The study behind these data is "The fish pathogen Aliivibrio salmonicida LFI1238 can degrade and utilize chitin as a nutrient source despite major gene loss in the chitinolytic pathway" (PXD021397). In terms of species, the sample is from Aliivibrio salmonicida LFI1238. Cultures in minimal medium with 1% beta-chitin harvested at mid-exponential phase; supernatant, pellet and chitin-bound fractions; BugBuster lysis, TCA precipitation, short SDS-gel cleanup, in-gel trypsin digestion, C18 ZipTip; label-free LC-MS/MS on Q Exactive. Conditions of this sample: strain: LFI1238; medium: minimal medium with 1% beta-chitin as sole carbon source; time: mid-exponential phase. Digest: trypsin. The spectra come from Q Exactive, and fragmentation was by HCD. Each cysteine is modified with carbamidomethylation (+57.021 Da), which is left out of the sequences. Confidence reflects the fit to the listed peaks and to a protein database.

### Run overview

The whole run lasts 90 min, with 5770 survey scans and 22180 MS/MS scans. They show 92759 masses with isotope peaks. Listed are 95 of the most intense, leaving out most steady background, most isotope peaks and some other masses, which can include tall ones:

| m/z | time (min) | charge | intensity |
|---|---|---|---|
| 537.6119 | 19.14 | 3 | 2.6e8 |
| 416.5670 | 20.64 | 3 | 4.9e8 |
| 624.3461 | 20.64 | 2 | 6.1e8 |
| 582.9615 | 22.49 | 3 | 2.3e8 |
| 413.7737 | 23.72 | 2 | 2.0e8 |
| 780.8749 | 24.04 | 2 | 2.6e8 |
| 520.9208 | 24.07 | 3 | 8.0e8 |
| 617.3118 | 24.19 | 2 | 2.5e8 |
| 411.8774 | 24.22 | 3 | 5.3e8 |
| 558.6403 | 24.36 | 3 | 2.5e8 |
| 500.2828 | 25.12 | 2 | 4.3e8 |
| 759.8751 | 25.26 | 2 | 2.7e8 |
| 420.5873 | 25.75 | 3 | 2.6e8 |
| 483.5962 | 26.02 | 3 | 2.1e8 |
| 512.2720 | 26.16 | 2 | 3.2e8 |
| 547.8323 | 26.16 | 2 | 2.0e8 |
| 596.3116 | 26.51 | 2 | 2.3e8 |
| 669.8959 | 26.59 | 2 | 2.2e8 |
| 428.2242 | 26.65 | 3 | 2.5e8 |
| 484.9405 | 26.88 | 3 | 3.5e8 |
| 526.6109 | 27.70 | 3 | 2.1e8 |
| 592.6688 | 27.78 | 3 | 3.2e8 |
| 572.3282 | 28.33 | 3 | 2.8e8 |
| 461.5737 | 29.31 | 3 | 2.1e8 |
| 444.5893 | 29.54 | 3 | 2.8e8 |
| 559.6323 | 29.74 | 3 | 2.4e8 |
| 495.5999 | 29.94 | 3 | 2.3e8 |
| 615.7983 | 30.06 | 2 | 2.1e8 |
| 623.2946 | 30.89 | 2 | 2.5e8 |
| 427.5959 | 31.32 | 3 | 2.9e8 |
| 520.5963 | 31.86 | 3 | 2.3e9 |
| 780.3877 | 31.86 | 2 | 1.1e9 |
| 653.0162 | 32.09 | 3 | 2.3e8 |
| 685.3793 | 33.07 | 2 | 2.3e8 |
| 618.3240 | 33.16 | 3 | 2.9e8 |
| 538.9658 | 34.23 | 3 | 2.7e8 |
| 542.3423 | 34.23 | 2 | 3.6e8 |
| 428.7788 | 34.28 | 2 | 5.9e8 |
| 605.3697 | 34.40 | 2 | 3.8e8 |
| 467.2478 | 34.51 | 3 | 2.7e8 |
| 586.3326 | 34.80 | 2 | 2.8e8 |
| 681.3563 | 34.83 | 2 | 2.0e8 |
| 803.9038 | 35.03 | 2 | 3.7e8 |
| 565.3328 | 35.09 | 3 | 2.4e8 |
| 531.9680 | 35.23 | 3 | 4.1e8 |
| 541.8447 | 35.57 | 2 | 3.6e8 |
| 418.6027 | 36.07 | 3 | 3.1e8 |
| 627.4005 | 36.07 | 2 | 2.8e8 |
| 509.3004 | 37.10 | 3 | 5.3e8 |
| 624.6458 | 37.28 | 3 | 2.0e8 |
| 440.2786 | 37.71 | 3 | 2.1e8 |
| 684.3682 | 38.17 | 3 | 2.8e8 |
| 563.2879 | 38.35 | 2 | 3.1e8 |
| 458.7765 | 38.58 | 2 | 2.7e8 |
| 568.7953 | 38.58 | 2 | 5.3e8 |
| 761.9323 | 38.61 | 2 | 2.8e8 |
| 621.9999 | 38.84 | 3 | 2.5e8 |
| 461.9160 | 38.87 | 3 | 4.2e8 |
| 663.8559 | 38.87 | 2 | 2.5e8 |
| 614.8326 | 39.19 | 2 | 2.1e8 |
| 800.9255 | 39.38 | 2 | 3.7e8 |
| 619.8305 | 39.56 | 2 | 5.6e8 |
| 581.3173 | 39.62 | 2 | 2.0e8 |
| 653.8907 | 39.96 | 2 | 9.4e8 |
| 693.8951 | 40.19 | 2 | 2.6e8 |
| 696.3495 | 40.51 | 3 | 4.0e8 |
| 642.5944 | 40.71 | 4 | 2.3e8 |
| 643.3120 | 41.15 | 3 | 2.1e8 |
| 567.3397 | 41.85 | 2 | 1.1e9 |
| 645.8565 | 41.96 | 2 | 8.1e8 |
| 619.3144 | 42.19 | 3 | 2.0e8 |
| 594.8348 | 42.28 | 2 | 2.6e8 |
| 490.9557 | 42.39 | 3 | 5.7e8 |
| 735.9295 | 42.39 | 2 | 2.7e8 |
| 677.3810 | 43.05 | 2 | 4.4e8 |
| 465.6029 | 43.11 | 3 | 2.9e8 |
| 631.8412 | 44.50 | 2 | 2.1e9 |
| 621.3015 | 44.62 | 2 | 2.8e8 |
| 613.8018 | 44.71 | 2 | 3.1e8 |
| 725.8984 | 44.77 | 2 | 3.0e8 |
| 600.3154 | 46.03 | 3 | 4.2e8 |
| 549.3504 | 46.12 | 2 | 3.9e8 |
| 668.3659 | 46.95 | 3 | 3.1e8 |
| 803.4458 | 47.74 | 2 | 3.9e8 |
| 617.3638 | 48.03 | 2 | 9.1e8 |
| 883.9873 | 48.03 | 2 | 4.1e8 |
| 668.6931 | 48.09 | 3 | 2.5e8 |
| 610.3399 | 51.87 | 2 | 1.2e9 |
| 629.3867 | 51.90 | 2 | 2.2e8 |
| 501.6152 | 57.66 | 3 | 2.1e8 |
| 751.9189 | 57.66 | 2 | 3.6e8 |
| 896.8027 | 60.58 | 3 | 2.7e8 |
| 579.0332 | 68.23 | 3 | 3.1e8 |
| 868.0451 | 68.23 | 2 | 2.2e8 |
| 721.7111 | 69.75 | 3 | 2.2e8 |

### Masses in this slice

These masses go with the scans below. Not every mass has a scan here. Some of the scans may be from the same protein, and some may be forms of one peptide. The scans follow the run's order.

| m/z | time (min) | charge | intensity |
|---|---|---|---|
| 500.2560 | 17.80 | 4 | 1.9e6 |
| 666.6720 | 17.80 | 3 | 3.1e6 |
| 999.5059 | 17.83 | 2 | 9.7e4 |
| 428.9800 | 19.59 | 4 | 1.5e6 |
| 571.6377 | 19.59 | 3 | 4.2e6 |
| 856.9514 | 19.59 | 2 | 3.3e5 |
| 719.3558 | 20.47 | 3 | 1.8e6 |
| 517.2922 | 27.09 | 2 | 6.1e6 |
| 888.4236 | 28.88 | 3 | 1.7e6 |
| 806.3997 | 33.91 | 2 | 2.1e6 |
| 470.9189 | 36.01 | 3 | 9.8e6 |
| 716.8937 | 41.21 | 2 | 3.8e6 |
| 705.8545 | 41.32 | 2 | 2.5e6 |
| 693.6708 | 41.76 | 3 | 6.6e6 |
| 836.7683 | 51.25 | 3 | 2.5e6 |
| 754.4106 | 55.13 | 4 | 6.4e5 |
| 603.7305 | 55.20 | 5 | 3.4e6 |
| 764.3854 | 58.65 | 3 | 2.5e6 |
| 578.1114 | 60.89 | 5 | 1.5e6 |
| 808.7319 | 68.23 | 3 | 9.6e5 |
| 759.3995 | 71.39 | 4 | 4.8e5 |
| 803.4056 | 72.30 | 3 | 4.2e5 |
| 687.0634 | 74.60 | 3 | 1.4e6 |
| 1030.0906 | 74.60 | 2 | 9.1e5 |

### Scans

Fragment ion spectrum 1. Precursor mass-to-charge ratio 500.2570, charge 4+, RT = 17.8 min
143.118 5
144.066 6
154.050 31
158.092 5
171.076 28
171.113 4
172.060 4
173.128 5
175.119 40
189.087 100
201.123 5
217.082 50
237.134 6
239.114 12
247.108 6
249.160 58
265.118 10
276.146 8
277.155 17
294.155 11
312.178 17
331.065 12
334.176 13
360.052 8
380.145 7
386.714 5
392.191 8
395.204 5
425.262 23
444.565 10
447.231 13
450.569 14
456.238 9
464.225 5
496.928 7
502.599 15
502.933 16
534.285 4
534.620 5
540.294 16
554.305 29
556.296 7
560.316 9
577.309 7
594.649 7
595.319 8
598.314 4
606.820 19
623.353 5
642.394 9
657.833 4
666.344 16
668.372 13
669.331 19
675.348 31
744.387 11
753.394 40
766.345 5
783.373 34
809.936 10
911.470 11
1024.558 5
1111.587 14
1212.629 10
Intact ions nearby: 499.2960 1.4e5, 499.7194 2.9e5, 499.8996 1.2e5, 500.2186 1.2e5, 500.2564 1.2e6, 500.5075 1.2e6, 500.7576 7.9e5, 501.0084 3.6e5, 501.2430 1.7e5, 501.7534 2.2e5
Ion assignments:
* 175.119 = y1
* 312.178 = y2
* 425.262 = y3
* 554.305 = y4
* 669.331 = y5
* 783.373 = y6
* 392.191 = y6(2+)
* 911.470 = y7
* 456.238 = y7(2+)
* 1024.558 = y8
* 1111.587 = y9
* 556.296 = y9(2+)
* 1212.629 = y10
* 606.820 = y10(2+)
* 675.348 = y11(2+)
* 450.569 = y11(3+)
* 753.394 = y13(2+)
* 502.599 = y13(3+)
* 809.936 = y14(2+)
* 540.294 = y14(3+)
* 594.649 = y15(3+)
* 217.082 = b2
* 380.145 = b3
* 158.092 = y1-NH3
* 766.345 = y6-NH3
* 447.231 = y7-H2O(2+)
* 666.344 = y11-H2O(2+)
* 744.387 = y13-H2O(2+)
* 189.087 = a2
* 143.118 = internal LG-CO
* 171.113 = internal LG
* 173.128 = internal SL-CO
* 201.123 = internal SL
* 237.134 = internal VH
* 239.114 = internal HT
* 249.160 = internal YL-CO
* 277.155 = internal YL
* 294.155 = internal GVH
* 334.176 = internal YLG
* 395.204 = internal GVHT
* 502.933 = y13(3+) isotope
Match: SEYLGVHTSLKNDEIHR
Confidence in the match: near certain

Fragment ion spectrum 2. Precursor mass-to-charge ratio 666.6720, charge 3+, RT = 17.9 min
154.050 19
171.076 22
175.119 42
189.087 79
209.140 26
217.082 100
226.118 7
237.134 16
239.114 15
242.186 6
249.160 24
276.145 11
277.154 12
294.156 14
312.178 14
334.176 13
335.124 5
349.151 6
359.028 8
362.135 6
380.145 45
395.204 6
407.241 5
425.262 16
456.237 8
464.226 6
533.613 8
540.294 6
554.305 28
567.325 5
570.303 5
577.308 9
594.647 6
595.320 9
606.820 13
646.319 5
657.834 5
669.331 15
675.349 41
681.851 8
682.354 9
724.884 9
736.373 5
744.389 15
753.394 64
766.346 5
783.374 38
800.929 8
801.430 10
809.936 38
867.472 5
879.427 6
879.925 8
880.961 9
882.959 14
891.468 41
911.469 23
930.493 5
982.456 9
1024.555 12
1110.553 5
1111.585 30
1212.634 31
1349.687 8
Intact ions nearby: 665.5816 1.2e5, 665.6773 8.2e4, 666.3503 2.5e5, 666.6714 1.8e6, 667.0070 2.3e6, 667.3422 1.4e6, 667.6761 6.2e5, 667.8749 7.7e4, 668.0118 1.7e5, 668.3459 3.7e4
The same neutral mass as scan 1, at another charge and at about the same time. Recurring here: scan 1's y9, y10, y10(2+), y11(2+), y13(2+), y14(2+), y14(3+) and y15(3+).
Ion assignments:
* 175.119 = y1
* 312.178 = y2
* 425.262 = y3
* 554.305 = y4
* 669.331 = y5
* 783.374 = y6
* 911.469 = y7
* 456.237 = y7(2+)
* 1024.555 = y8
* 1111.585 = y9
* 1212.634 = y10
* 606.820 = y10(2+)
* 1349.687 = y11
* 675.349 = y11(2+)
* 724.884 = y12(2+)
* 753.394 = y13(2+)
* 809.936 = y14(2+)
* 540.294 = y14(3+)
* 891.468 = y15(2+)
* 594.647 = y15(3+)
* 217.082 = b2
* 380.145 = b3
* 766.346 = y6-NH3
* 744.389 = y13-H2O(2+)
* 800.929 = y14-H2O(2+)
* 801.430 = y14-NH3(2+)
* 882.959 = y15-NH3(2+)
* 362.135 = b3-H2O
* 189.087 = a2
* 209.140 = internal VH-CO
* 237.134 = internal VH
* 239.114 = internal HT
* 242.186 = internal LK
* 249.160 = internal YL-CO
* 277.154 = internal YL
* 294.156 = internal GVH
* 334.176 = internal YLG
* 395.204 = internal GVHT
* 407.241 = internal LGVH
Match: SEYLGVHTSLKNDEIHR
Confidence in the match: near certain

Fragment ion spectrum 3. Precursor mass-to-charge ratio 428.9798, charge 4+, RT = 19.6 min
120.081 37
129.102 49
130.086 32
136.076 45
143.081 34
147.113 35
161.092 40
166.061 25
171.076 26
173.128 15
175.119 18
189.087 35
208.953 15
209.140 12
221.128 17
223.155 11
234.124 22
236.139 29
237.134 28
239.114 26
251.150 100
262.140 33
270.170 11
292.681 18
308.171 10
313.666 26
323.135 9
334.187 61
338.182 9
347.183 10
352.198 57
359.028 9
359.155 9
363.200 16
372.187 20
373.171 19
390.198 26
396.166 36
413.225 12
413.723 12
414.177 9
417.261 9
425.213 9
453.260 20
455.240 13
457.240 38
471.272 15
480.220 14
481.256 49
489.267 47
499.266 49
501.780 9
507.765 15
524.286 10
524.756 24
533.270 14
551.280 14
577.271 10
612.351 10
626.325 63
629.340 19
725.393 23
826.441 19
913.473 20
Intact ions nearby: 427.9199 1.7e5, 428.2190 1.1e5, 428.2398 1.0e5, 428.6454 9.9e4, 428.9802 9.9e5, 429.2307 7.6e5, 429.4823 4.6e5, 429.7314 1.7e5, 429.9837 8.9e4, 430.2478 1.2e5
Ion assignments:
* 147.113 = y1
* 262.140 = y2
* 390.198 = y3
* 489.267 = y4
* 626.325 = y5
* 313.666 = y5(2+)
* 725.393 = y6
* 363.200 = y6(2+)
* 826.441 = y7
* 413.723 = y7(2+)
* 913.473 = y8
* 457.240 = y8(2+)
* 507.765 = y9(2+)
* 551.280 = y10(2+)
* 251.150 = b2
* 352.198 = b3
* 499.266 = b4
* 612.351 = b5
* 129.102 = y1-H2O
* 130.086 = y1-NH3
* 372.187 = y3-H2O
* 373.171 = y3-NH3
* 334.187 = b3-H2O
* 481.256 = b4-H2O
* 223.155 = a2
* 471.272 = a4
* 161.092 = internal ST-CO
* 171.076 = internal ST-H2O
* 189.087 = internal ST
* 209.140 = internal VH-CO
* 237.134 = internal VH
* 239.114 = internal HT
* 338.182 = internal TVH
* 425.213 = internal STVH
* 480.220 = internal HVQD
* 120.081 = Imm-F
Match: IHTFISTSTVHVQDK
Confidence in the match: near certain

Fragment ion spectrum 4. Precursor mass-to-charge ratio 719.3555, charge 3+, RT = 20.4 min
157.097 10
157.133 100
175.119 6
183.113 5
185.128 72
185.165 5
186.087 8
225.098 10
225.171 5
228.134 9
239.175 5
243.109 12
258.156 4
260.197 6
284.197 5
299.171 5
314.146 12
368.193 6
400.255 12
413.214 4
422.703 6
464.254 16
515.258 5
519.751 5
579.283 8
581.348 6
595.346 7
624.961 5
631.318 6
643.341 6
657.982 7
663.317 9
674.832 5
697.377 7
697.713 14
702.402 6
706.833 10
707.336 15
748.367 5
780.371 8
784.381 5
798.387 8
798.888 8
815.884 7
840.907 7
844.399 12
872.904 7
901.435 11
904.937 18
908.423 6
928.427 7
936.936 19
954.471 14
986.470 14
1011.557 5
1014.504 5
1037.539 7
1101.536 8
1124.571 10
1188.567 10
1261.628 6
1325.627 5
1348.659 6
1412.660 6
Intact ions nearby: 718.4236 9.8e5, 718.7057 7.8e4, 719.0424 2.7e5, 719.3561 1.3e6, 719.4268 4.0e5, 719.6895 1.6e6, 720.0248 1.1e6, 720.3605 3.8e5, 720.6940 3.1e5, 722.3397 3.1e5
Ion assignments:
* 260.197 = y2
* 464.254 = y4
* 579.283 = y5
* 707.336 = y6
* 844.399 = y7
* 422.703 = y7(2+)
* 1014.504 = y9
* 1101.536 = y10
* 1188.567 = y11
* 1325.627 = y12
* 663.317 = y12(2+)
* 1412.660 = y13
* 706.833 = y13(2+)
* 780.371 = y14(2+)
* 815.884 = y15(2+)
* 872.904 = y16(2+)
* 908.423 = y17(2+)
* 936.936 = y18(2+)
* 624.961 = y18(3+)
* 986.470 = y19(2+)
* 657.982 = y19(3+)
* 185.128 = b2
* 284.197 = b3
* 400.255 = y4-CH4SO
* 643.341 = y6-CH4SO
* 1037.539 = y10-CH4SO
* 1124.571 = y11-CH4SO
* 1261.628 = y12-CH4SO
* 631.318 = y12-CH4SO(2+)
* 1348.659 = y13-CH4SO
* 674.832 = y13-CH4SO(2+)
* 748.367 = y14-CH4SO(2+)
* 840.907 = y16-CH4SO(2+)
* 904.937 = y18-CH4SO(2+)
* 928.427 = y18-NH3(2+)
* 954.471 = y19-CH4SO(2+)
* 519.751 = b11-NH3(2+)
* 157.133 = a2
* 157.097 = internal VG
* 186.087 = internal AN
* 225.098 = internal SH
* 228.134 = internal VGA
* 243.109 = internal GAN
* 314.146 = internal GANA
Match: AIVGANAFSHSSGIHQDGM(+15.99)LK
Confidence in the match: near certain

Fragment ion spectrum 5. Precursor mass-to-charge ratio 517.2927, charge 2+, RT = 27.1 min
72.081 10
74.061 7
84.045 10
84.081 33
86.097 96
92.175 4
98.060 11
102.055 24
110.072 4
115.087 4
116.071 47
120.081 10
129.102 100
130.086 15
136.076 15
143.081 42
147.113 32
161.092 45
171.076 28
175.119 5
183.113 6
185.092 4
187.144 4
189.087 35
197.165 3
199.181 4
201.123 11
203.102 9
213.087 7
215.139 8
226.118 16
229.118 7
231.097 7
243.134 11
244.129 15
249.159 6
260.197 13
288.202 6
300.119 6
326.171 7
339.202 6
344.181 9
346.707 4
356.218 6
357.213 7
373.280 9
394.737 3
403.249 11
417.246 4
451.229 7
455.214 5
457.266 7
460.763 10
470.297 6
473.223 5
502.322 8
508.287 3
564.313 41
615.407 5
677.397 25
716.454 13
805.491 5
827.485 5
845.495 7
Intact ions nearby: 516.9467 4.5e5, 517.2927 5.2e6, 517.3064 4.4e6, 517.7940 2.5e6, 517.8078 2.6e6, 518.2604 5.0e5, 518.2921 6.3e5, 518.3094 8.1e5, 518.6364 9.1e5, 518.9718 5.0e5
Ion assignments:
* 147.113 = y1
* 260.197 = y2
* 373.280 = y3
* 502.322 = y4
* 615.407 = y5
* 716.454 = y6
* 845.495 = y7
* 189.087 = b2
* 129.102 = y1-H2O
* 130.086 = y1-NH3
* 827.485 = y7-H2O
* 171.076 = b2-H2O
* 300.119 = b3-H2O
* 161.092 = a2
* 508.287 = parent-H2O(2+)
* 326.171 = internal ETL-H2O
* 344.181 = internal ETL
* 356.218 = internal LEL
* 457.266 = internal TLEL
* 473.223 = internal ETLE
* 74.061 = Imm-T
* 84.045 = Imm-E-H2O
* 84.081 = Imm-K-NH3
* 86.097 = Imm-L/I
* 102.055 = Imm-E
Match: STETLELIK
Confidence in the match: near certain
Likely also present: LDKIFERL (2+, m/z 517.31): b2 229.118, y2 288.202, b3 357.213, y3 417.246, b4 470.297, y4 564.313, y5 677.397, y6 805.491

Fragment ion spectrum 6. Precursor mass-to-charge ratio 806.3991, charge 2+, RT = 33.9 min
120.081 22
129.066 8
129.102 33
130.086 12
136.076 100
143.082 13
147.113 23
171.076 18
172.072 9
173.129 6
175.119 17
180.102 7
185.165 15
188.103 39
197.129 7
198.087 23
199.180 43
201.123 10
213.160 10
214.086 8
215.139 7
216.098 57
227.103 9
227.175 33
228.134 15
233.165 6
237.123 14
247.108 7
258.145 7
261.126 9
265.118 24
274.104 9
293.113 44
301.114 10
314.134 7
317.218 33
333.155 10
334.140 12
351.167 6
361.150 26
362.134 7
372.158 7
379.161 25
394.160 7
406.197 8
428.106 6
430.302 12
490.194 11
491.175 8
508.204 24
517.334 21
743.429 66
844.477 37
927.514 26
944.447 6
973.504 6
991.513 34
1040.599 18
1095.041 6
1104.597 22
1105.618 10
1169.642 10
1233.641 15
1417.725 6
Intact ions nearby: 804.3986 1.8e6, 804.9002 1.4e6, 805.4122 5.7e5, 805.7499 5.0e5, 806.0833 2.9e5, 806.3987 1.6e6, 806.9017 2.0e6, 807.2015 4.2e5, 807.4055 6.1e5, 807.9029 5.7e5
Ion assignments:
* 147.113 = y1
* 317.218 = y3
* 430.302 = y4
* 517.334 = y5
* 743.429 = y7
* 844.477 = y8
* 991.513 = y9
* 1104.597 = y10
* 1233.641 = y11
* 216.098 = b2
* 379.161 = b3
* 508.204 = b4
* 129.102 = y1-H2O
* 130.086 = y1-NH3
* 927.514 = y9-CH4SO
* 973.504 = y9-H2O
* 1040.599 = y10-CH4SO
* 1169.642 = y11-CH4SO
* 198.087 = b2-H2O
* 361.150 = b3-H2O
* 362.134 = b3-NH3
* 490.194 = b4-H2O
* 491.175 = b4-NH3
* 188.103 = a2
* 351.167 = a3
* 173.129 = internal SI-CO
* 201.123 = internal SI
* 227.103 = internal PE
* 237.123 = internal TY-CO
* 247.108 = internal TY-H2O
* 258.145 = internal SIG
* 261.126 = internal IM(+15.99)
* 265.118 = internal TY
* 293.113 = internal YE
* 314.134 = internal PES
* 394.160 = internal TYE
* 406.197 = internal YEI
* 136.076 = Imm-Y
Match: NTYEIM(+15.99)TPESIGLK
Confidence in the match: near certain

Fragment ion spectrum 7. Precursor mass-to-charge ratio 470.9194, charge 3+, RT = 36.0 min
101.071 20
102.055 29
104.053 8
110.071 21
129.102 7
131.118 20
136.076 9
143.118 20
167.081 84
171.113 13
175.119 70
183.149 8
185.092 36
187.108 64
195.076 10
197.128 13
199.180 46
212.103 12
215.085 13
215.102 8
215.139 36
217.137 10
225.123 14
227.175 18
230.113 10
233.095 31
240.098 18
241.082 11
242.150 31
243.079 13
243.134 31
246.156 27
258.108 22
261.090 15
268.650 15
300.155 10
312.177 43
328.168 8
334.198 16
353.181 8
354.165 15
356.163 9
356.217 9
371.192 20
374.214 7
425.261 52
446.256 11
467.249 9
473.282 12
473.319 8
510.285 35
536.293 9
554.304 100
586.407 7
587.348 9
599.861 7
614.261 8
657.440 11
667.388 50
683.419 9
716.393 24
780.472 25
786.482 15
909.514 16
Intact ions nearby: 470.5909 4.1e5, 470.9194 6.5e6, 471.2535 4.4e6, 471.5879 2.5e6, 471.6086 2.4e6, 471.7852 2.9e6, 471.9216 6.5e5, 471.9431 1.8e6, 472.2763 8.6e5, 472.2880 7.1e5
Ion assignments:
* 175.119 = y1
* 312.177 = y2
* 425.261 = y3
* 554.304 = y4
* 667.388 = y5
* 334.198 = y5(2+)
* 780.472 = y6
* 909.514 = y7
* 261.090 = b2
* 536.293 = y4-H2O
* 268.650 = y4-H2O(2+)
* 446.256 = y7-H2O(2+)
* 510.285 = y8-H2O(2+)
* 243.079 = b2-H2O
* 356.163 = b3-H2O
* 102.055 = a1
* 233.095 = a2
* 199.180 = internal LI-CO
* 215.139 = internal EL-CO
* 225.123 = internal EL-H2O
* 227.175 = internal LI
* 230.113 = internal QE-CO
* 240.098 = internal QE-H2O
* 242.150 = internal IQ
* 243.134 = internal EL
* 258.108 = internal QE
* 353.181 = internal IQE-H2O
* 356.217 = internal ELI
* 371.192 = internal IQE
* 101.071 = Imm-Q
* 104.053 = Imm-M
* 110.071 = Imm-H
Match: EMIQELIEIHR
Confidence in the match: near certain
Likely also present: DVGIEIEAIAVRK (3+, m/z 471.61): b2 215.102, y4 473.319, y5 586.407, y6 657.440, y7 786.482

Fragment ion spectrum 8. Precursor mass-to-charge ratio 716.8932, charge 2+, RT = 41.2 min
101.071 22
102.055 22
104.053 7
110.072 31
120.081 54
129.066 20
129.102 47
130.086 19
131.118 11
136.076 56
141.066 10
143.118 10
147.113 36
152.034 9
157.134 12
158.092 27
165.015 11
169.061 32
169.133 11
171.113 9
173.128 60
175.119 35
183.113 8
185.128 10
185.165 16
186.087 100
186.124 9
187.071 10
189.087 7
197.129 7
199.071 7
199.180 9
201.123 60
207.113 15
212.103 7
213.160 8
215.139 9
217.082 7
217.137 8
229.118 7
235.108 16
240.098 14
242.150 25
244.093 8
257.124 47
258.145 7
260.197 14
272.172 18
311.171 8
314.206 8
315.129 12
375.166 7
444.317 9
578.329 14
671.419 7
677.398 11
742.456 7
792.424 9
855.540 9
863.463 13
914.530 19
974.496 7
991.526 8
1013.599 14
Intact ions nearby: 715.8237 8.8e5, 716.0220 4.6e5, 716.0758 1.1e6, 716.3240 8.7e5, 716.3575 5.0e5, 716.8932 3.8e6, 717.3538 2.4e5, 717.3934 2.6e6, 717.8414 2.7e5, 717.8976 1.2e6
Ion assignments:
* 147.113 = y1
* 260.197 = y2
* 444.317 = y4
* 914.530 = y8
* 1013.599 = y9
* 186.087 = b2
* 257.124 = b3
* 129.102 = y1-H2O
* 130.086 = y1-NH3
* 169.061 = b2-NH3
* 240.098 = b3-NH3
* 158.092 = a2
* 101.071 = Imm-Q
* 136.076 = Imm-Y
Match: GQAYVDNLQALIK
Confidence in the match: very likely
Likely also present: SLLQQADVGNFIK (2+, m/z 716.89): b2 201.123, b3 314.206, y5 578.329, y6 677.398, y7 792.424, y8 863.463, y9 991.526

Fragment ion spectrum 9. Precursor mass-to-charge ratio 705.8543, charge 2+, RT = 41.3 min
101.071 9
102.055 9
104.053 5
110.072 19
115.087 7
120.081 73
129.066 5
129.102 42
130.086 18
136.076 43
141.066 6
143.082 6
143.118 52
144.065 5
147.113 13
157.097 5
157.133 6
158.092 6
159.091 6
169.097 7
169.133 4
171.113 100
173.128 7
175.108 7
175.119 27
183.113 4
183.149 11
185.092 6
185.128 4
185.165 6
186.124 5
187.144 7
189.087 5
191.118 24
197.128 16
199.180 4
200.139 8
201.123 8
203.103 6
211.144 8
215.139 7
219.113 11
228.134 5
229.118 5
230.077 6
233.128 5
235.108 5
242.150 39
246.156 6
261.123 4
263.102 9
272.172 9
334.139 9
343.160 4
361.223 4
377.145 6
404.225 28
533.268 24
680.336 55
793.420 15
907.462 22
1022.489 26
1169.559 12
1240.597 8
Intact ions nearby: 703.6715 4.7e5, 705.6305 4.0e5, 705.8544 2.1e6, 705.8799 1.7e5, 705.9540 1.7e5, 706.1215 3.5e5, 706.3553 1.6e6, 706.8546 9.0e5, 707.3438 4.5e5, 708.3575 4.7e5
Ion assignments:
* 175.119 = y1
* 246.156 = y2
* 404.225 = y4
* 533.268 = y5
* 680.336 = y6
* 793.420 = y7
* 907.462 = y8
* 1022.489 = y9
* 1169.559 = y10
* 1240.597 = y11
* 171.113 = b2
* 242.150 = b3
* 158.092 = y1-NH3
* 143.118 = a2
* 115.087 = internal AA-CO
* 143.082 = internal AA
* 191.118 = internal AF-CO
* 200.139 = internal NL-CO
* 219.113 = internal AF
* 228.134 = internal NL
* 230.077 = internal DN
* 235.108 = internal FD-CO
* 263.102 = internal FD
* 334.139 = internal AFD
* 343.160 = internal DNL
* 377.145 = internal FDN
* 102.055 = Imm-E
* 120.081 = Imm-F
Match: VAAFDNLFEGTAR
Confidence in the match: near certain

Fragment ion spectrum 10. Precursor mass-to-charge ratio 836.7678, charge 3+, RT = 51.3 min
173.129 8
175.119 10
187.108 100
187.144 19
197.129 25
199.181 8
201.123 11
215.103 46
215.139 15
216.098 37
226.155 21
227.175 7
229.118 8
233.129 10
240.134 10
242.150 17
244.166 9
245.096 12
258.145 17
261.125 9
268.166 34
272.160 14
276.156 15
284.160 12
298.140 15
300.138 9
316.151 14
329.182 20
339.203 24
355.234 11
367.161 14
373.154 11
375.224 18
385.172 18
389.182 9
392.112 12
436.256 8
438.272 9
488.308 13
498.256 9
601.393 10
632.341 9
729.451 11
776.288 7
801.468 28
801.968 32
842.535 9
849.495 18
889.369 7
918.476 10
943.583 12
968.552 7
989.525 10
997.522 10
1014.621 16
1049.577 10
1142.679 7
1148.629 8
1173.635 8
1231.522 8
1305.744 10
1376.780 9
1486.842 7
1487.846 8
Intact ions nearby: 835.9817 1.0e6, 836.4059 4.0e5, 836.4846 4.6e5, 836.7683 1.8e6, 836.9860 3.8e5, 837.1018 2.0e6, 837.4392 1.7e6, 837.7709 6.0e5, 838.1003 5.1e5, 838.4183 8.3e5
Ion assignments:
* 276.156 = y2
* 375.224 = y3
* 488.308 = y4
* 601.393 = y5
* 729.451 = y6
* 842.535 = y7
* 943.583 = y8
* 1014.621 = y9
* 1142.679 = y10
* 1305.744 = y11
* 1376.780 = y12
* 801.468 = y14(2+)
* 215.103 = b2
* 316.151 = b3
* 258.145 = y2-H2O
* 1487.846 = y13-NH3
* 298.140 = b3-H2O
* 385.172 = b4-H2O
* 498.256 = b5-H2O
* 889.369 = b8-H2O
* 187.108 = a2
* 173.129 = internal VT-CO
* 187.144 = internal TI-CO
* 197.129 = internal TI-H2O
* 199.181 = internal LL-CO
* 201.123 = internal VT
* 215.139 = internal TI
* 226.155 = internal PK
* 227.175 = internal LL
* 229.118 = internal VE
* 242.150 = internal IQ
* 261.125 = internal LM(+15.99)
* 355.234 = internal IQL
* 392.112 = internal M(+15.99)ED
* 801.968 = y14(2+) isotope
Match: DVTSLM(+15.99)EDPKAYQATIQLLVEK
Confidence in the match: near certain

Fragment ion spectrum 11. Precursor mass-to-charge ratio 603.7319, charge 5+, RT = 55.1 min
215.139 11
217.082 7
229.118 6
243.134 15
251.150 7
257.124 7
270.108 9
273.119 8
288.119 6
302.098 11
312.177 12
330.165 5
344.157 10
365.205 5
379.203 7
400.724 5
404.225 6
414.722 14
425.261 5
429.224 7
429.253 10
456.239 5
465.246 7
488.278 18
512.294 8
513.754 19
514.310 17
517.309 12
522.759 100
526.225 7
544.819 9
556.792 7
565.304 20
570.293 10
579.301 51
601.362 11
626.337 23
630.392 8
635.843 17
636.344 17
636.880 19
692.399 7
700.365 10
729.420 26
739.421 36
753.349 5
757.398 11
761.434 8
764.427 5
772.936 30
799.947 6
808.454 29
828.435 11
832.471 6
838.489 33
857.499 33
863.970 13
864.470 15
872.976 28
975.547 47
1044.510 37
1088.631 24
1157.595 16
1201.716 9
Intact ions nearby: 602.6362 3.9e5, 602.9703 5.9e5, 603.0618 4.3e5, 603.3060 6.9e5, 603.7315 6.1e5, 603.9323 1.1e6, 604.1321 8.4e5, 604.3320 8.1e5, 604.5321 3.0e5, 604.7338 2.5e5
Ion assignments:
* 312.177 = y2
* 425.261 = y3
* 512.294 = y4
* 626.337 = y5
* 739.421 = y6
* 838.489 = y7
* 975.547 = y8
* 488.278 = y8(2+)
* 1088.631 = y9
* 544.819 = y9(2+)
* 1201.716 = y10
* 601.362 = y10(2+)
* 636.880 = y11(2+)
* 729.420 = y13(2+)
* 772.936 = y14(2+)
* 808.454 = y15(2+)
* 872.976 = y16(2+)
* 429.224 = b3
* 757.398 = b7
* 379.203 = b7(2+)
* 828.435 = b8
* 414.722 = b8(2+)
* 465.246 = b9(2+)
* 1044.510 = b10
* 522.759 = b10(2+)
* 1157.595 = b11
* 579.301 = b11(2+)
* 635.843 = b12(2+)
* 700.365 = b13(2+)
* 692.399 = y12-NH3(2+)
* 764.427 = y14-NH3(2+)
* 799.947 = y15-NH3(2+)
* 863.970 = y16-H2O(2+)
* 864.470 = y16-NH3(2+)
* 456.239 = b9-H2O(2+)
* 513.754 = b10-H2O(2+)
* 570.293 = b11-H2O(2+)
* 215.139 = internal IE-CO
* 217.082 = internal TD
* 229.118 = internal DI
* 243.134 = internal IE
* 251.150 = internal LH
* 257.124 = internal GQA
* 270.108 = internal ATD-H2O
* 273.119 = internal SGQ
* 288.119 = internal ATD
* 330.165 = internal TDI
* 344.157 = internal ASGQ
* 636.344 = b12(2+) isotope
Match: KYHGTGLATDIIEASGQALLHVINSIHR
Confidence in the match: near certain

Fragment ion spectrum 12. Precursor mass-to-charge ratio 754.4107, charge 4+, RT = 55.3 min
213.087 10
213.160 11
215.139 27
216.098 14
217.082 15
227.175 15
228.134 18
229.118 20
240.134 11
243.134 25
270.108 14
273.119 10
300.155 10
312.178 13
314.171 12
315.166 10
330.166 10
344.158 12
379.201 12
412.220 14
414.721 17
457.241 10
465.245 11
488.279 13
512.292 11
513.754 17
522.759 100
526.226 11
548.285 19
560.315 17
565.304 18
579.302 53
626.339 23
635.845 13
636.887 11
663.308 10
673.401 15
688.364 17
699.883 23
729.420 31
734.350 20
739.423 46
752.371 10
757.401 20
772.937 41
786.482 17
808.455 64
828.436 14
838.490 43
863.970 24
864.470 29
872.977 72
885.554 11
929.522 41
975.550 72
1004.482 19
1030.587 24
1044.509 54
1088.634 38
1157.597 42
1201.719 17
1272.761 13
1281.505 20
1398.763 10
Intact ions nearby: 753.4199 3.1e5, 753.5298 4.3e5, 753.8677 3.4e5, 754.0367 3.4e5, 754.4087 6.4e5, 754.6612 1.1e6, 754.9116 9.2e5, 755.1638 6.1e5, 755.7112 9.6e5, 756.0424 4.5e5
The same neutral mass as scan 11, in a different charge state and at about the same time. Recurring here: scan 11's y8(2+), y9, y10, y11(2+), y13(2+), y14(2+), y15(2+) and y16(2+).
Ion assignments:
* 312.178 = y2
* 512.292 = y4
* 626.339 = y5
* 739.423 = y6
* 838.490 = y7
* 975.550 = y8
* 488.279 = y8(2+)
* 1088.634 = y9
* 1201.719 = y10
* 1272.761 = y11
* 636.887 = y11(2+)
* 729.420 = y13(2+)
* 772.937 = y14(2+)
* 808.455 = y15(2+)
* 872.977 = y16(2+)
* 929.522 = y17(2+)
* 757.401 = b7
* 379.201 = b7(2+)
* 828.436 = b8
* 414.721 = b8(2+)
* 465.245 = b9(2+)
* 1044.509 = b10
* 522.759 = b10(2+)
* 1157.597 = b11
* 579.302 = b11(2+)
* 635.845 = b12(2+)
* 863.970 = y16-H2O(2+)
* 864.470 = y16-NH3(2+)
* 513.754 = b10-H2O(2+)
* 213.160 = internal VI
* 215.139 = internal IE-CO
* 216.098 = internal GTG
* 217.082 = internal TD
* 227.175 = internal II
* 228.134 = internal IN
* 229.118 = internal DI
* 243.134 = internal IE
* 273.119 = internal SGQ
* 314.171 = internal IEA
* 315.166 = internal INS
* 330.166 = internal TDI
* 344.158 = internal ASGQ
Match: KYHGTGLATDIIEASGQALLHVINSIHR
Confidence in the match: near certain

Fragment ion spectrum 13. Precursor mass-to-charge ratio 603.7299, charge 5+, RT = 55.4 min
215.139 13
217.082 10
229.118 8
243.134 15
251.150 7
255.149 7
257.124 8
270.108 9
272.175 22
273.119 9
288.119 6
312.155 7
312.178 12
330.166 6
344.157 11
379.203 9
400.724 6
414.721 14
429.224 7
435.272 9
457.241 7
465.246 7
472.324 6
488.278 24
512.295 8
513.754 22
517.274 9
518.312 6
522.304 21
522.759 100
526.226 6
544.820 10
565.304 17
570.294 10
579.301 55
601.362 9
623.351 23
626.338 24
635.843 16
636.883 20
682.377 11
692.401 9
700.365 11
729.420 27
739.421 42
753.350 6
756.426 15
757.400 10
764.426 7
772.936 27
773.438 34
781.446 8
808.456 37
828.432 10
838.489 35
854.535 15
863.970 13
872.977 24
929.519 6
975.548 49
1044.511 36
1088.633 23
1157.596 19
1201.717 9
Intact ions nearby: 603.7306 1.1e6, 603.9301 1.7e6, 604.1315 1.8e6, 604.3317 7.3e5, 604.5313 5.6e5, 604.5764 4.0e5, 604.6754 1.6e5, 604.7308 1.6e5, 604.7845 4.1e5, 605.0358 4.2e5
The same neutral mass as scan 12, in a different charge state and at about the same time. Shared peaks include that scan's y9, y10, y11(2+), y13(2+), y14(2+), y15(2+), y16(2+) and y17(2+).
Ion assignments:
* 312.178 = y2
* 512.295 = y4
* 626.338 = y5
* 739.421 = y6
* 838.489 = y7
* 975.548 = y8
* 488.278 = y8(2+)
* 1088.633 = y9
* 544.820 = y9(2+)
* 1201.717 = y10
* 601.362 = y10(2+)
* 636.883 = y11(2+)
* 729.420 = y13(2+)
* 772.936 = y14(2+)
* 808.456 = y15(2+)
* 872.977 = y16(2+)
* 929.519 = y17(2+)
* 429.224 = b3
* 757.400 = b7
* 379.203 = b7(2+)
* 828.432 = b8
* 414.721 = b8(2+)
* 465.246 = b9(2+)
* 1044.511 = b10
* 522.759 = b10(2+)
* 1157.596 = b11
* 579.301 = b11(2+)
* 635.843 = b12(2+)
* 700.365 = b13(2+)
* 692.401 = y12-NH3(2+)
* 764.426 = y14-NH3(2+)
* 863.970 = y16-H2O(2+)
* 513.754 = b10-H2O(2+)
* 570.294 = b11-H2O(2+)
* 215.139 = internal IE-CO
* 217.082 = internal TD
* 229.118 = internal DI
* 243.134 = internal IE
* 251.150 = internal LH
* 257.124 = internal GQA
* 270.108 = internal ATD-H2O
* 273.119 = internal SGQ
* 288.119 = internal ATD
* 312.155 = internal TDI-H2O
* 330.166 = internal TDI
* 344.157 = internal ASGQ
* 435.272 = internal ALLH
* 773.438 = y14(2+) isotope
Match: KYHGTGLATDIIEASGQALLHVINSIHR
Confidence in the match: near certain

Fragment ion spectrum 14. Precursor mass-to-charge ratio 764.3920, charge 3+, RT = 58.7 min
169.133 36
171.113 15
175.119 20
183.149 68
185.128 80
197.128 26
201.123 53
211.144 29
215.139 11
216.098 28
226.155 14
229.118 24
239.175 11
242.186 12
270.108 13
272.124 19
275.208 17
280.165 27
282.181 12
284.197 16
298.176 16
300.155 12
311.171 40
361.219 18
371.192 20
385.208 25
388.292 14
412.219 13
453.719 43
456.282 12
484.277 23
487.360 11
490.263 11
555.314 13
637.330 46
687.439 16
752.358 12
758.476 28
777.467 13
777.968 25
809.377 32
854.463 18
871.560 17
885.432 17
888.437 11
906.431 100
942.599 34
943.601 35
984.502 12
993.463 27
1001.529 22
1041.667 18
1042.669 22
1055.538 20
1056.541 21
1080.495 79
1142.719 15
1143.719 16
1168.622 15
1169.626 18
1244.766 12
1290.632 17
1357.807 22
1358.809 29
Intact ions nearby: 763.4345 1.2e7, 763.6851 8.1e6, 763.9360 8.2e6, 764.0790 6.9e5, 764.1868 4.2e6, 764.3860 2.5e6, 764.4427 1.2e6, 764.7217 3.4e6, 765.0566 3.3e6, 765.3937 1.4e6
Ion assignments:
* 175.119 = y1
* 361.219 = y3
* 490.263 = y4
* 637.330 = y5
* 752.358 = y6
* 809.377 = y7
* 906.431 = y8
* 453.719 = y8(2+)
* 993.463 = y9
* 1080.495 = y10
* 1290.632 = y12
* 171.113 = b2
* 385.208 = b4
* 484.277 = b5
* 854.463 = b9
* 1001.529 = b10
* 242.186 = a3
* 456.282 = a5
* 270.108 = internal PGD
* 272.124 = internal GVD
* 280.165 = internal PIS-H2O
* 298.176 = internal PIS
* 371.192 = internal GVDV
Match: LGVDVIEAGFPISSPGDFESVR
Confidence in the match: near certain

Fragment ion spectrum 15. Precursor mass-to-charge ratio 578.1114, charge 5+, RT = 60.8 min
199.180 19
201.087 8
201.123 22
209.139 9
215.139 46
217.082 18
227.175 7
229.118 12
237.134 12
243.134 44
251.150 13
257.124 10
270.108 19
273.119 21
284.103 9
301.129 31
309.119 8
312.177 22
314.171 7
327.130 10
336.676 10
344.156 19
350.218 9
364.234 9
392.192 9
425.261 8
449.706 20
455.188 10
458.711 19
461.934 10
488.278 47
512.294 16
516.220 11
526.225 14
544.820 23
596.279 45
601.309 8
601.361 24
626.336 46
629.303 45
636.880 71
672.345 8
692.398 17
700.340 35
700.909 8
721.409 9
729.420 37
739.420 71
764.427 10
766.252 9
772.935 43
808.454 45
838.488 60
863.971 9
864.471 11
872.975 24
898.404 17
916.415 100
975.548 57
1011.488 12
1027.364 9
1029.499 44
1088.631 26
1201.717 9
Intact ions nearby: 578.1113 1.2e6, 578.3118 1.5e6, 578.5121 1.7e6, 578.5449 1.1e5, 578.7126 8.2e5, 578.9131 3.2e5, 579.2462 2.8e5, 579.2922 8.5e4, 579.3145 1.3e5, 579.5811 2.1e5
Relative to scan 13, this peptide measures about 128.09 Da lighter. Shared peaks include that scan's y9(2+), y10, y10(2+), y11(2+), y13(2+), y14(2+), y15(2+) and y16(2+). Shifted by that mass, divided by the ion's charge: scan 13's b3 to 301.129 (b2 here), b7 to 629.303 (b6 here), b8 to 700.340 (b7 here), b10 to 916.415 (b9 here), b10(2+) to 458.711 (b9(2+) here).
Ion assignments:
* 312.177 = y2
* 425.261 = y3
* 512.294 = y4
* 626.336 = y5
* 739.420 = y6
* 838.488 = y7
* 975.548 = y8
* 488.278 = y8(2+)
* 1088.631 = y9
* 544.820 = y9(2+)
* 1201.717 = y10
* 601.361 = y10(2+)
* 636.880 = y11(2+)
* 700.909 = y12(2+)
* 729.420 = y13(2+)
* 772.935 = y14(2+)
* 808.454 = y15(2+)
* 872.975 = y16(2+)
* 301.129 = b2
* 516.220 = b5
* 629.303 = b6
* 700.340 = b7
* 916.415 = b9
* 458.711 = b9(2+)
* 1029.499 = b10
* 721.409 = y6-H2O
* 692.398 = y12-NH3(2+)
* 764.427 = y14-NH3(2+)
* 863.971 = y16-H2O(2+)
* 392.192 = b8-H2O(2+)
* 898.404 = b9-H2O
* 449.706 = b9-H2O(2+)
* 1011.488 = b10-H2O
* 601.309 = a6
* 672.345 = a7
* 199.180 = internal II-CO
* 201.087 = internal EA
* 201.123 = internal SI
* 209.139 = internal HV-CO
* 215.139 = internal IE-CO
* 217.082 = internal TD
* 227.175 = internal II
* 229.118 = internal DI
* 237.134 = internal HV
* 243.134 = internal IE
* 251.150 = internal LH
* 257.124 = internal GQA
* 273.119 = internal SGQ
* 314.171 = internal IEA
* 344.156 = internal ASGQ
* 350.218 = internal LHV
* 364.234 = internal LLH
* 864.471 = y16-H2O(2+) isotope
Match: YHGTGLATDIIEASGQALLHVINSIHR
Confidence in the match: near certain

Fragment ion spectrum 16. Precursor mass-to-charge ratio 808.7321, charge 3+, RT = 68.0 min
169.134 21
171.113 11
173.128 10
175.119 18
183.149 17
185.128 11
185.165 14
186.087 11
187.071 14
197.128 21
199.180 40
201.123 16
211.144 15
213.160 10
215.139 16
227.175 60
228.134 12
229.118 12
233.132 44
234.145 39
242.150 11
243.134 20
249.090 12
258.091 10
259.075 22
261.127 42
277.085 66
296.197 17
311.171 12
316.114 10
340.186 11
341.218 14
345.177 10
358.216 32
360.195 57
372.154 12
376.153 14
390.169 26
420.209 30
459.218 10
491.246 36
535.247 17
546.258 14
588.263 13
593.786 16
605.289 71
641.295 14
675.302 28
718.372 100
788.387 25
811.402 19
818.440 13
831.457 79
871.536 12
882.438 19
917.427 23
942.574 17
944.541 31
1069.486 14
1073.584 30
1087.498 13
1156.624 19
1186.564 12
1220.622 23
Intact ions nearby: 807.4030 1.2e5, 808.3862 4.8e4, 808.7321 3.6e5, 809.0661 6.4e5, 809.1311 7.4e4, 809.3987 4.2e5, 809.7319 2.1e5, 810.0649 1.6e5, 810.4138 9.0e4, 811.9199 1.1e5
Ion assignments:
* 234.145 = y2
* 420.209 = y4
* 491.246 = y5
* 605.289 = y6
* 718.372 = y7
* 831.457 = y8
* 944.541 = y9
* 1073.584 = y10
* 1220.622 = y11
* 261.127 = b2
* 360.195 = b3
* 546.258 = b5
* 675.302 = b6
* 788.387 = b7
* 917.427 = b8
* 345.177 = y3-H2O
* 588.263 = y6-NH3
* 1156.624 = y11-CH4SO
* 197.128 = b2-CH4SO
* 296.197 = b3-CH4SO
* 1087.498 = b10-H2O
* 1186.564 = b11-H2O
* 233.132 = a2
* 173.128 = internal TV-CO
* 185.165 = internal LV-CO
* 186.087 = internal NA
* 187.071 = internal GE
* 199.180 = internal LI-CO
* 201.123 = internal TV
* 213.160 = internal LV
* 215.139 = internal EL-CO
* 227.175 = internal LI
* 228.134 = internal IN
* 243.134 = internal EL
* 249.090 = internal M(+15.99)E-CO
* 259.075 = internal M(+15.99)E-H2O
* 277.085 = internal M(+15.99)E
* 316.114 = internal GEE
* 341.218 = internal IIN
* 372.154 = internal NAGE
* 376.153 = internal VM(+15.99)E
* 390.169 = internal M(+15.99)EL
Match: M(+15.99)LVGEELESTVM(+15.99)ELIINAGESK
Confidence in the match: near certain

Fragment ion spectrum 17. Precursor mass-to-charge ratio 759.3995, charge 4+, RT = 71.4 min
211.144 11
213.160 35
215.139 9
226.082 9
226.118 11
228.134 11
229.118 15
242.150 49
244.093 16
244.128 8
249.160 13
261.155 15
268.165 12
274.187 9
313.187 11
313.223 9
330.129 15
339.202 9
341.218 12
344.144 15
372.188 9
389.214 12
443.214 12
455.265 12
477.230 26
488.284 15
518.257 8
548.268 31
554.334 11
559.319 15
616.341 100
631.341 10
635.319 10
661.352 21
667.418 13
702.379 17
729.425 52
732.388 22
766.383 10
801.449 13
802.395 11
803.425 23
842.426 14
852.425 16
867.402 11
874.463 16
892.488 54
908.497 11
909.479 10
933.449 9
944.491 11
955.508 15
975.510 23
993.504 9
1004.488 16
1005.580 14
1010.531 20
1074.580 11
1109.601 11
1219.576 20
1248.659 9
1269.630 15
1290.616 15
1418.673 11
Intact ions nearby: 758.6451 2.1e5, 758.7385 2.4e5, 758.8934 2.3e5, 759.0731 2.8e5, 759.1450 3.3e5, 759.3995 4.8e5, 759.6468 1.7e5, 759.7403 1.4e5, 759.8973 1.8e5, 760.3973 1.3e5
Ion assignments:
* 933.449 = y8
* 1004.488 = y9
* 1219.576 = y11
* 1290.616 = y12
* 1418.673 = y13
* 766.383 = y14(2+)
* 852.425 = y16(2+)
* 944.491 = y18(2+)
* 242.150 = b3
* 341.218 = b4
* 313.223 = a4
Match: GALVDDIVYTVALTAIQASQAEEAEKAEK selected as M+1
Confidence in the match: very likely
Likely also present: VLVEEASNIANELYLGAVVDR (3+, m/z 758.74): b2 213.160, y3 389.214, y4 488.284, y5 559.319, y6 616.341, y7 729.425, b8 842.426, y8 892.488, b9 955.508, y11 1248.659, b12 1269.630

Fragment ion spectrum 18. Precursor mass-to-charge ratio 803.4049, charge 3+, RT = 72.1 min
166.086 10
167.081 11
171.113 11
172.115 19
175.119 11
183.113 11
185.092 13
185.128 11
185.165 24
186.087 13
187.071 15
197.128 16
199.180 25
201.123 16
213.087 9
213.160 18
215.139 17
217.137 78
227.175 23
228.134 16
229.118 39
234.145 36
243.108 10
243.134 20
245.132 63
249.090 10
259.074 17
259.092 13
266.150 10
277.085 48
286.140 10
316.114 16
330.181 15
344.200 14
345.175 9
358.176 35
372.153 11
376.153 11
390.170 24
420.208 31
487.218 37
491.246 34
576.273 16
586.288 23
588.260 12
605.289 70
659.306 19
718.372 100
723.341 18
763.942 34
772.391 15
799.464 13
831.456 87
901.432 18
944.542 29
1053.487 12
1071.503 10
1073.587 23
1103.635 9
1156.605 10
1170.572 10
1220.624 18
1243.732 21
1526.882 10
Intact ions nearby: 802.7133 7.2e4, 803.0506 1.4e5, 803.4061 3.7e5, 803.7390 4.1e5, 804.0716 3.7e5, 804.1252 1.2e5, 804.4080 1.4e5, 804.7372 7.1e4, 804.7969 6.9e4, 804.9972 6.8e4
Relative to scan 16, this peptide measures about 15.98 Da lighter. Recurring here: that scan's y4, y5, y6, y7, y8, y9, y10 and y11. Moved by the same mass: scan 16's b6 to 659.306, b7 to 772.391, b8 to 901.432.
Ion assignments:
* 234.145 = y2
* 420.208 = y4
* 491.246 = y5
* 605.289 = y6
* 718.372 = y7
* 831.456 = y8
* 944.542 = y9
* 1073.587 = y10
* 1220.624 = y11
* 245.132 = b2
* 344.200 = b3
* 659.306 = b6
* 772.391 = b7
* 901.432 = b8
* 345.175 = y3-H2O
* 588.260 = y6-NH3
* 1071.503 = b10-H2O
* 1170.572 = b11-H2O
* 217.137 = a2
* 183.113 = internal TV-H2O
* 185.165 = internal LV-CO
* 186.087 = internal NA
* 187.071 = internal GE
* 199.180 = internal LI-CO
* 201.123 = internal TV
* 213.160 = internal LV
* 215.139 = internal EL-CO
* 227.175 = internal LI
* 228.134 = internal IN
* 243.108 = internal NAG
* 243.134 = internal EL
* 249.090 = internal M(+15.99)E-CO
* 259.074 = internal M(+15.99)E-H2O
* 259.092 = internal EE
* 277.085 = internal M(+15.99)E
* 286.140 = internal VGE
* 316.114 = internal GEE
* 372.153 = internal NAGE
* 376.153 = internal VM(+15.99)E
* 390.170 = internal M(+15.99)EL
Match: MLVGEELESTVM(+15.99)ELIINAGESK
Confidence in the match: near certain

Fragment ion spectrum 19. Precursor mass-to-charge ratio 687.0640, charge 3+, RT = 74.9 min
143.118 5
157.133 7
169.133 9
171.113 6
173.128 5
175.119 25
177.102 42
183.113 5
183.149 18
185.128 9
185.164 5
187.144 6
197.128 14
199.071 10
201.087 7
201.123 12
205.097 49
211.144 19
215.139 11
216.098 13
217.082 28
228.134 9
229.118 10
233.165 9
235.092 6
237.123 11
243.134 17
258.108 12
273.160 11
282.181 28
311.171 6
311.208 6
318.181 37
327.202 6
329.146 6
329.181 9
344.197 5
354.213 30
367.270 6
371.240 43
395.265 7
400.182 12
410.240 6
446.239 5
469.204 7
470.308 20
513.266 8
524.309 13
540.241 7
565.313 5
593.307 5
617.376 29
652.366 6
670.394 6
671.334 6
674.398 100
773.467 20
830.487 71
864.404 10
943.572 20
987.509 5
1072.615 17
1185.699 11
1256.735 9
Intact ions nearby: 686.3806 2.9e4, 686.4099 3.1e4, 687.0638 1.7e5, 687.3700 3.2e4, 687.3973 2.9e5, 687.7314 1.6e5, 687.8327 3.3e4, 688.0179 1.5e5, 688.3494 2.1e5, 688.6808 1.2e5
Ion assignments:
* 175.119 = y1
* 371.240 = y3
* 470.308 = y4
* 617.376 = y5
* 674.398 = y6
* 773.467 = y7
* 830.487 = y8
* 943.572 = y9
* 1072.615 = y10
* 1185.699 = y11
* 1256.735 = y12
* 205.097 = b2
* 318.181 = b3
* 593.307 = b6
* 354.213 = y3-NH3
* 177.102 = a2
* 565.313 = a6
* 143.118 = internal LG-CO
* 157.133 = internal LA-CO
* 169.133 = internal VP-CO
* 171.113 = internal LG
* 183.149 = internal PL-CO
* 185.128 = internal LA
* 197.128 = internal VP
* 211.144 = internal PL
* 215.139 = internal LE-CO
* 243.134 = internal LE
* 282.181 = internal APL
* 327.202 = internal LGVG
* 344.197 = internal FVP
* 395.265 = internal PLAL
* 524.309 = internal PLALE
Match: GFLFGAPLALELGVGFVPVR
Confidence in the match: near certain
Likely also present: GAEAALSALEM(+15.99)INVLSQIES (3+, m/z 688.02): y2 235.092, b3 258.108, b4 329.146, b5 400.182, b6 513.266, b8 671.334

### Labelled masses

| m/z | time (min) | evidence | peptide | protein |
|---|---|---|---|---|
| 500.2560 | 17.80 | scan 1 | SEYLGVHTSLKNDEIHR | leuA |
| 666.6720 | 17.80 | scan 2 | SEYLGVHTSLKNDEIHR | leuA |
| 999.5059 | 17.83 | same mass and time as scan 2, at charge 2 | SEYLGVHTSLKNDEIHR | leuA |
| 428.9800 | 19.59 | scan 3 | IHTFISTSTVHVQDK | leuA |
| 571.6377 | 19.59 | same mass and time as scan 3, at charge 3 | IHTFISTSTVHVQDK | leuA |
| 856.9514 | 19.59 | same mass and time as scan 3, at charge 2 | IHTFISTSTVHVQDK | leuA |
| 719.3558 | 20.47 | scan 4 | AIVGANAFSHSSGIHQDGM(+15.99)LK | leuA |
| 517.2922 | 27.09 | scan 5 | STETLELIK | apt |
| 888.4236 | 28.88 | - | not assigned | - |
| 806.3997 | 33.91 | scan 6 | NTYEIM(+15.99)TPESIGLK | leuA |
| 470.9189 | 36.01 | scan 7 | EMIQELIEIHR | bglI |
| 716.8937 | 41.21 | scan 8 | GQAYVDNLQALIK | Exported amidase (B6EJY1) |
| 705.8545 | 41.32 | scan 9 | VAAFDNLFEGTAR | Exported amidase (B6EJY1) |
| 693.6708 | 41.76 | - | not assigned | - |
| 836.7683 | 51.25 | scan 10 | DVTSLM(+15.99)EDPKAYQATIQLLVEK | apt |
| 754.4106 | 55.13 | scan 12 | KYHGTGLATDIIEASGQALLHVINSIHR | leuA |
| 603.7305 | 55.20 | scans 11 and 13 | KYHGTGLATDIIEASGQALLHVINSIHR | leuA |
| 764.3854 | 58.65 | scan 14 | LGVDVIEAGFPISSPGDFESVR | leuA |
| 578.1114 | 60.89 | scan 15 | YHGTGLATDIIEASGQALLHVINSIHR | leuA |
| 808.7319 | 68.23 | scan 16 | M(+15.99)LVGEELESTVM(+15.99)ELIINAGESK | bglI |
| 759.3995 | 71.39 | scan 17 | GALVDDIVYTVALTAIQASQAEEAEKAEK selected as M+1 | pta |
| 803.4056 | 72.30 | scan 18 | MLVGEELESTVM(+15.99)ELIINAGESK | bglI |
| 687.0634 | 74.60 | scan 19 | GFLFGAPLALELGVGFVPVR | apt |
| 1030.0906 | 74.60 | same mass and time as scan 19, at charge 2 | GFLFGAPLALELGVGFVPVR | apt |

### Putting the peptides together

- Scans 1, 2, 3, 4, 6, 11, 12, 13, 14 and 15: 7 peptides of 2-isopropylmalate synthase (leuA, B6ELK0). These scans cover residues 38-59, 96-110, 252-268, 286-306, 309-322 and 473-500 of its 515 residues.
- Scans 5, 10 and 19: 3 peptides of Adenine phosphoribosyltransferase (apt, B6EJ41). These scans cover residues 2-10, 28-49 and 65-84 of its 181 residues.
- Scans 7, 16 and 18: 2 peptides of Phosphotransferase system (PTS) component IIA (bglI, B6EGW5). These scans cover residues 1-22 and 92-102 of its 107 residues.
- Scans 8 and 9: 2 peptides of Exported amidase (VSAL_I1243, B6EJY1). These scans cover residues 211-223 and 266-278 of its 302 residues.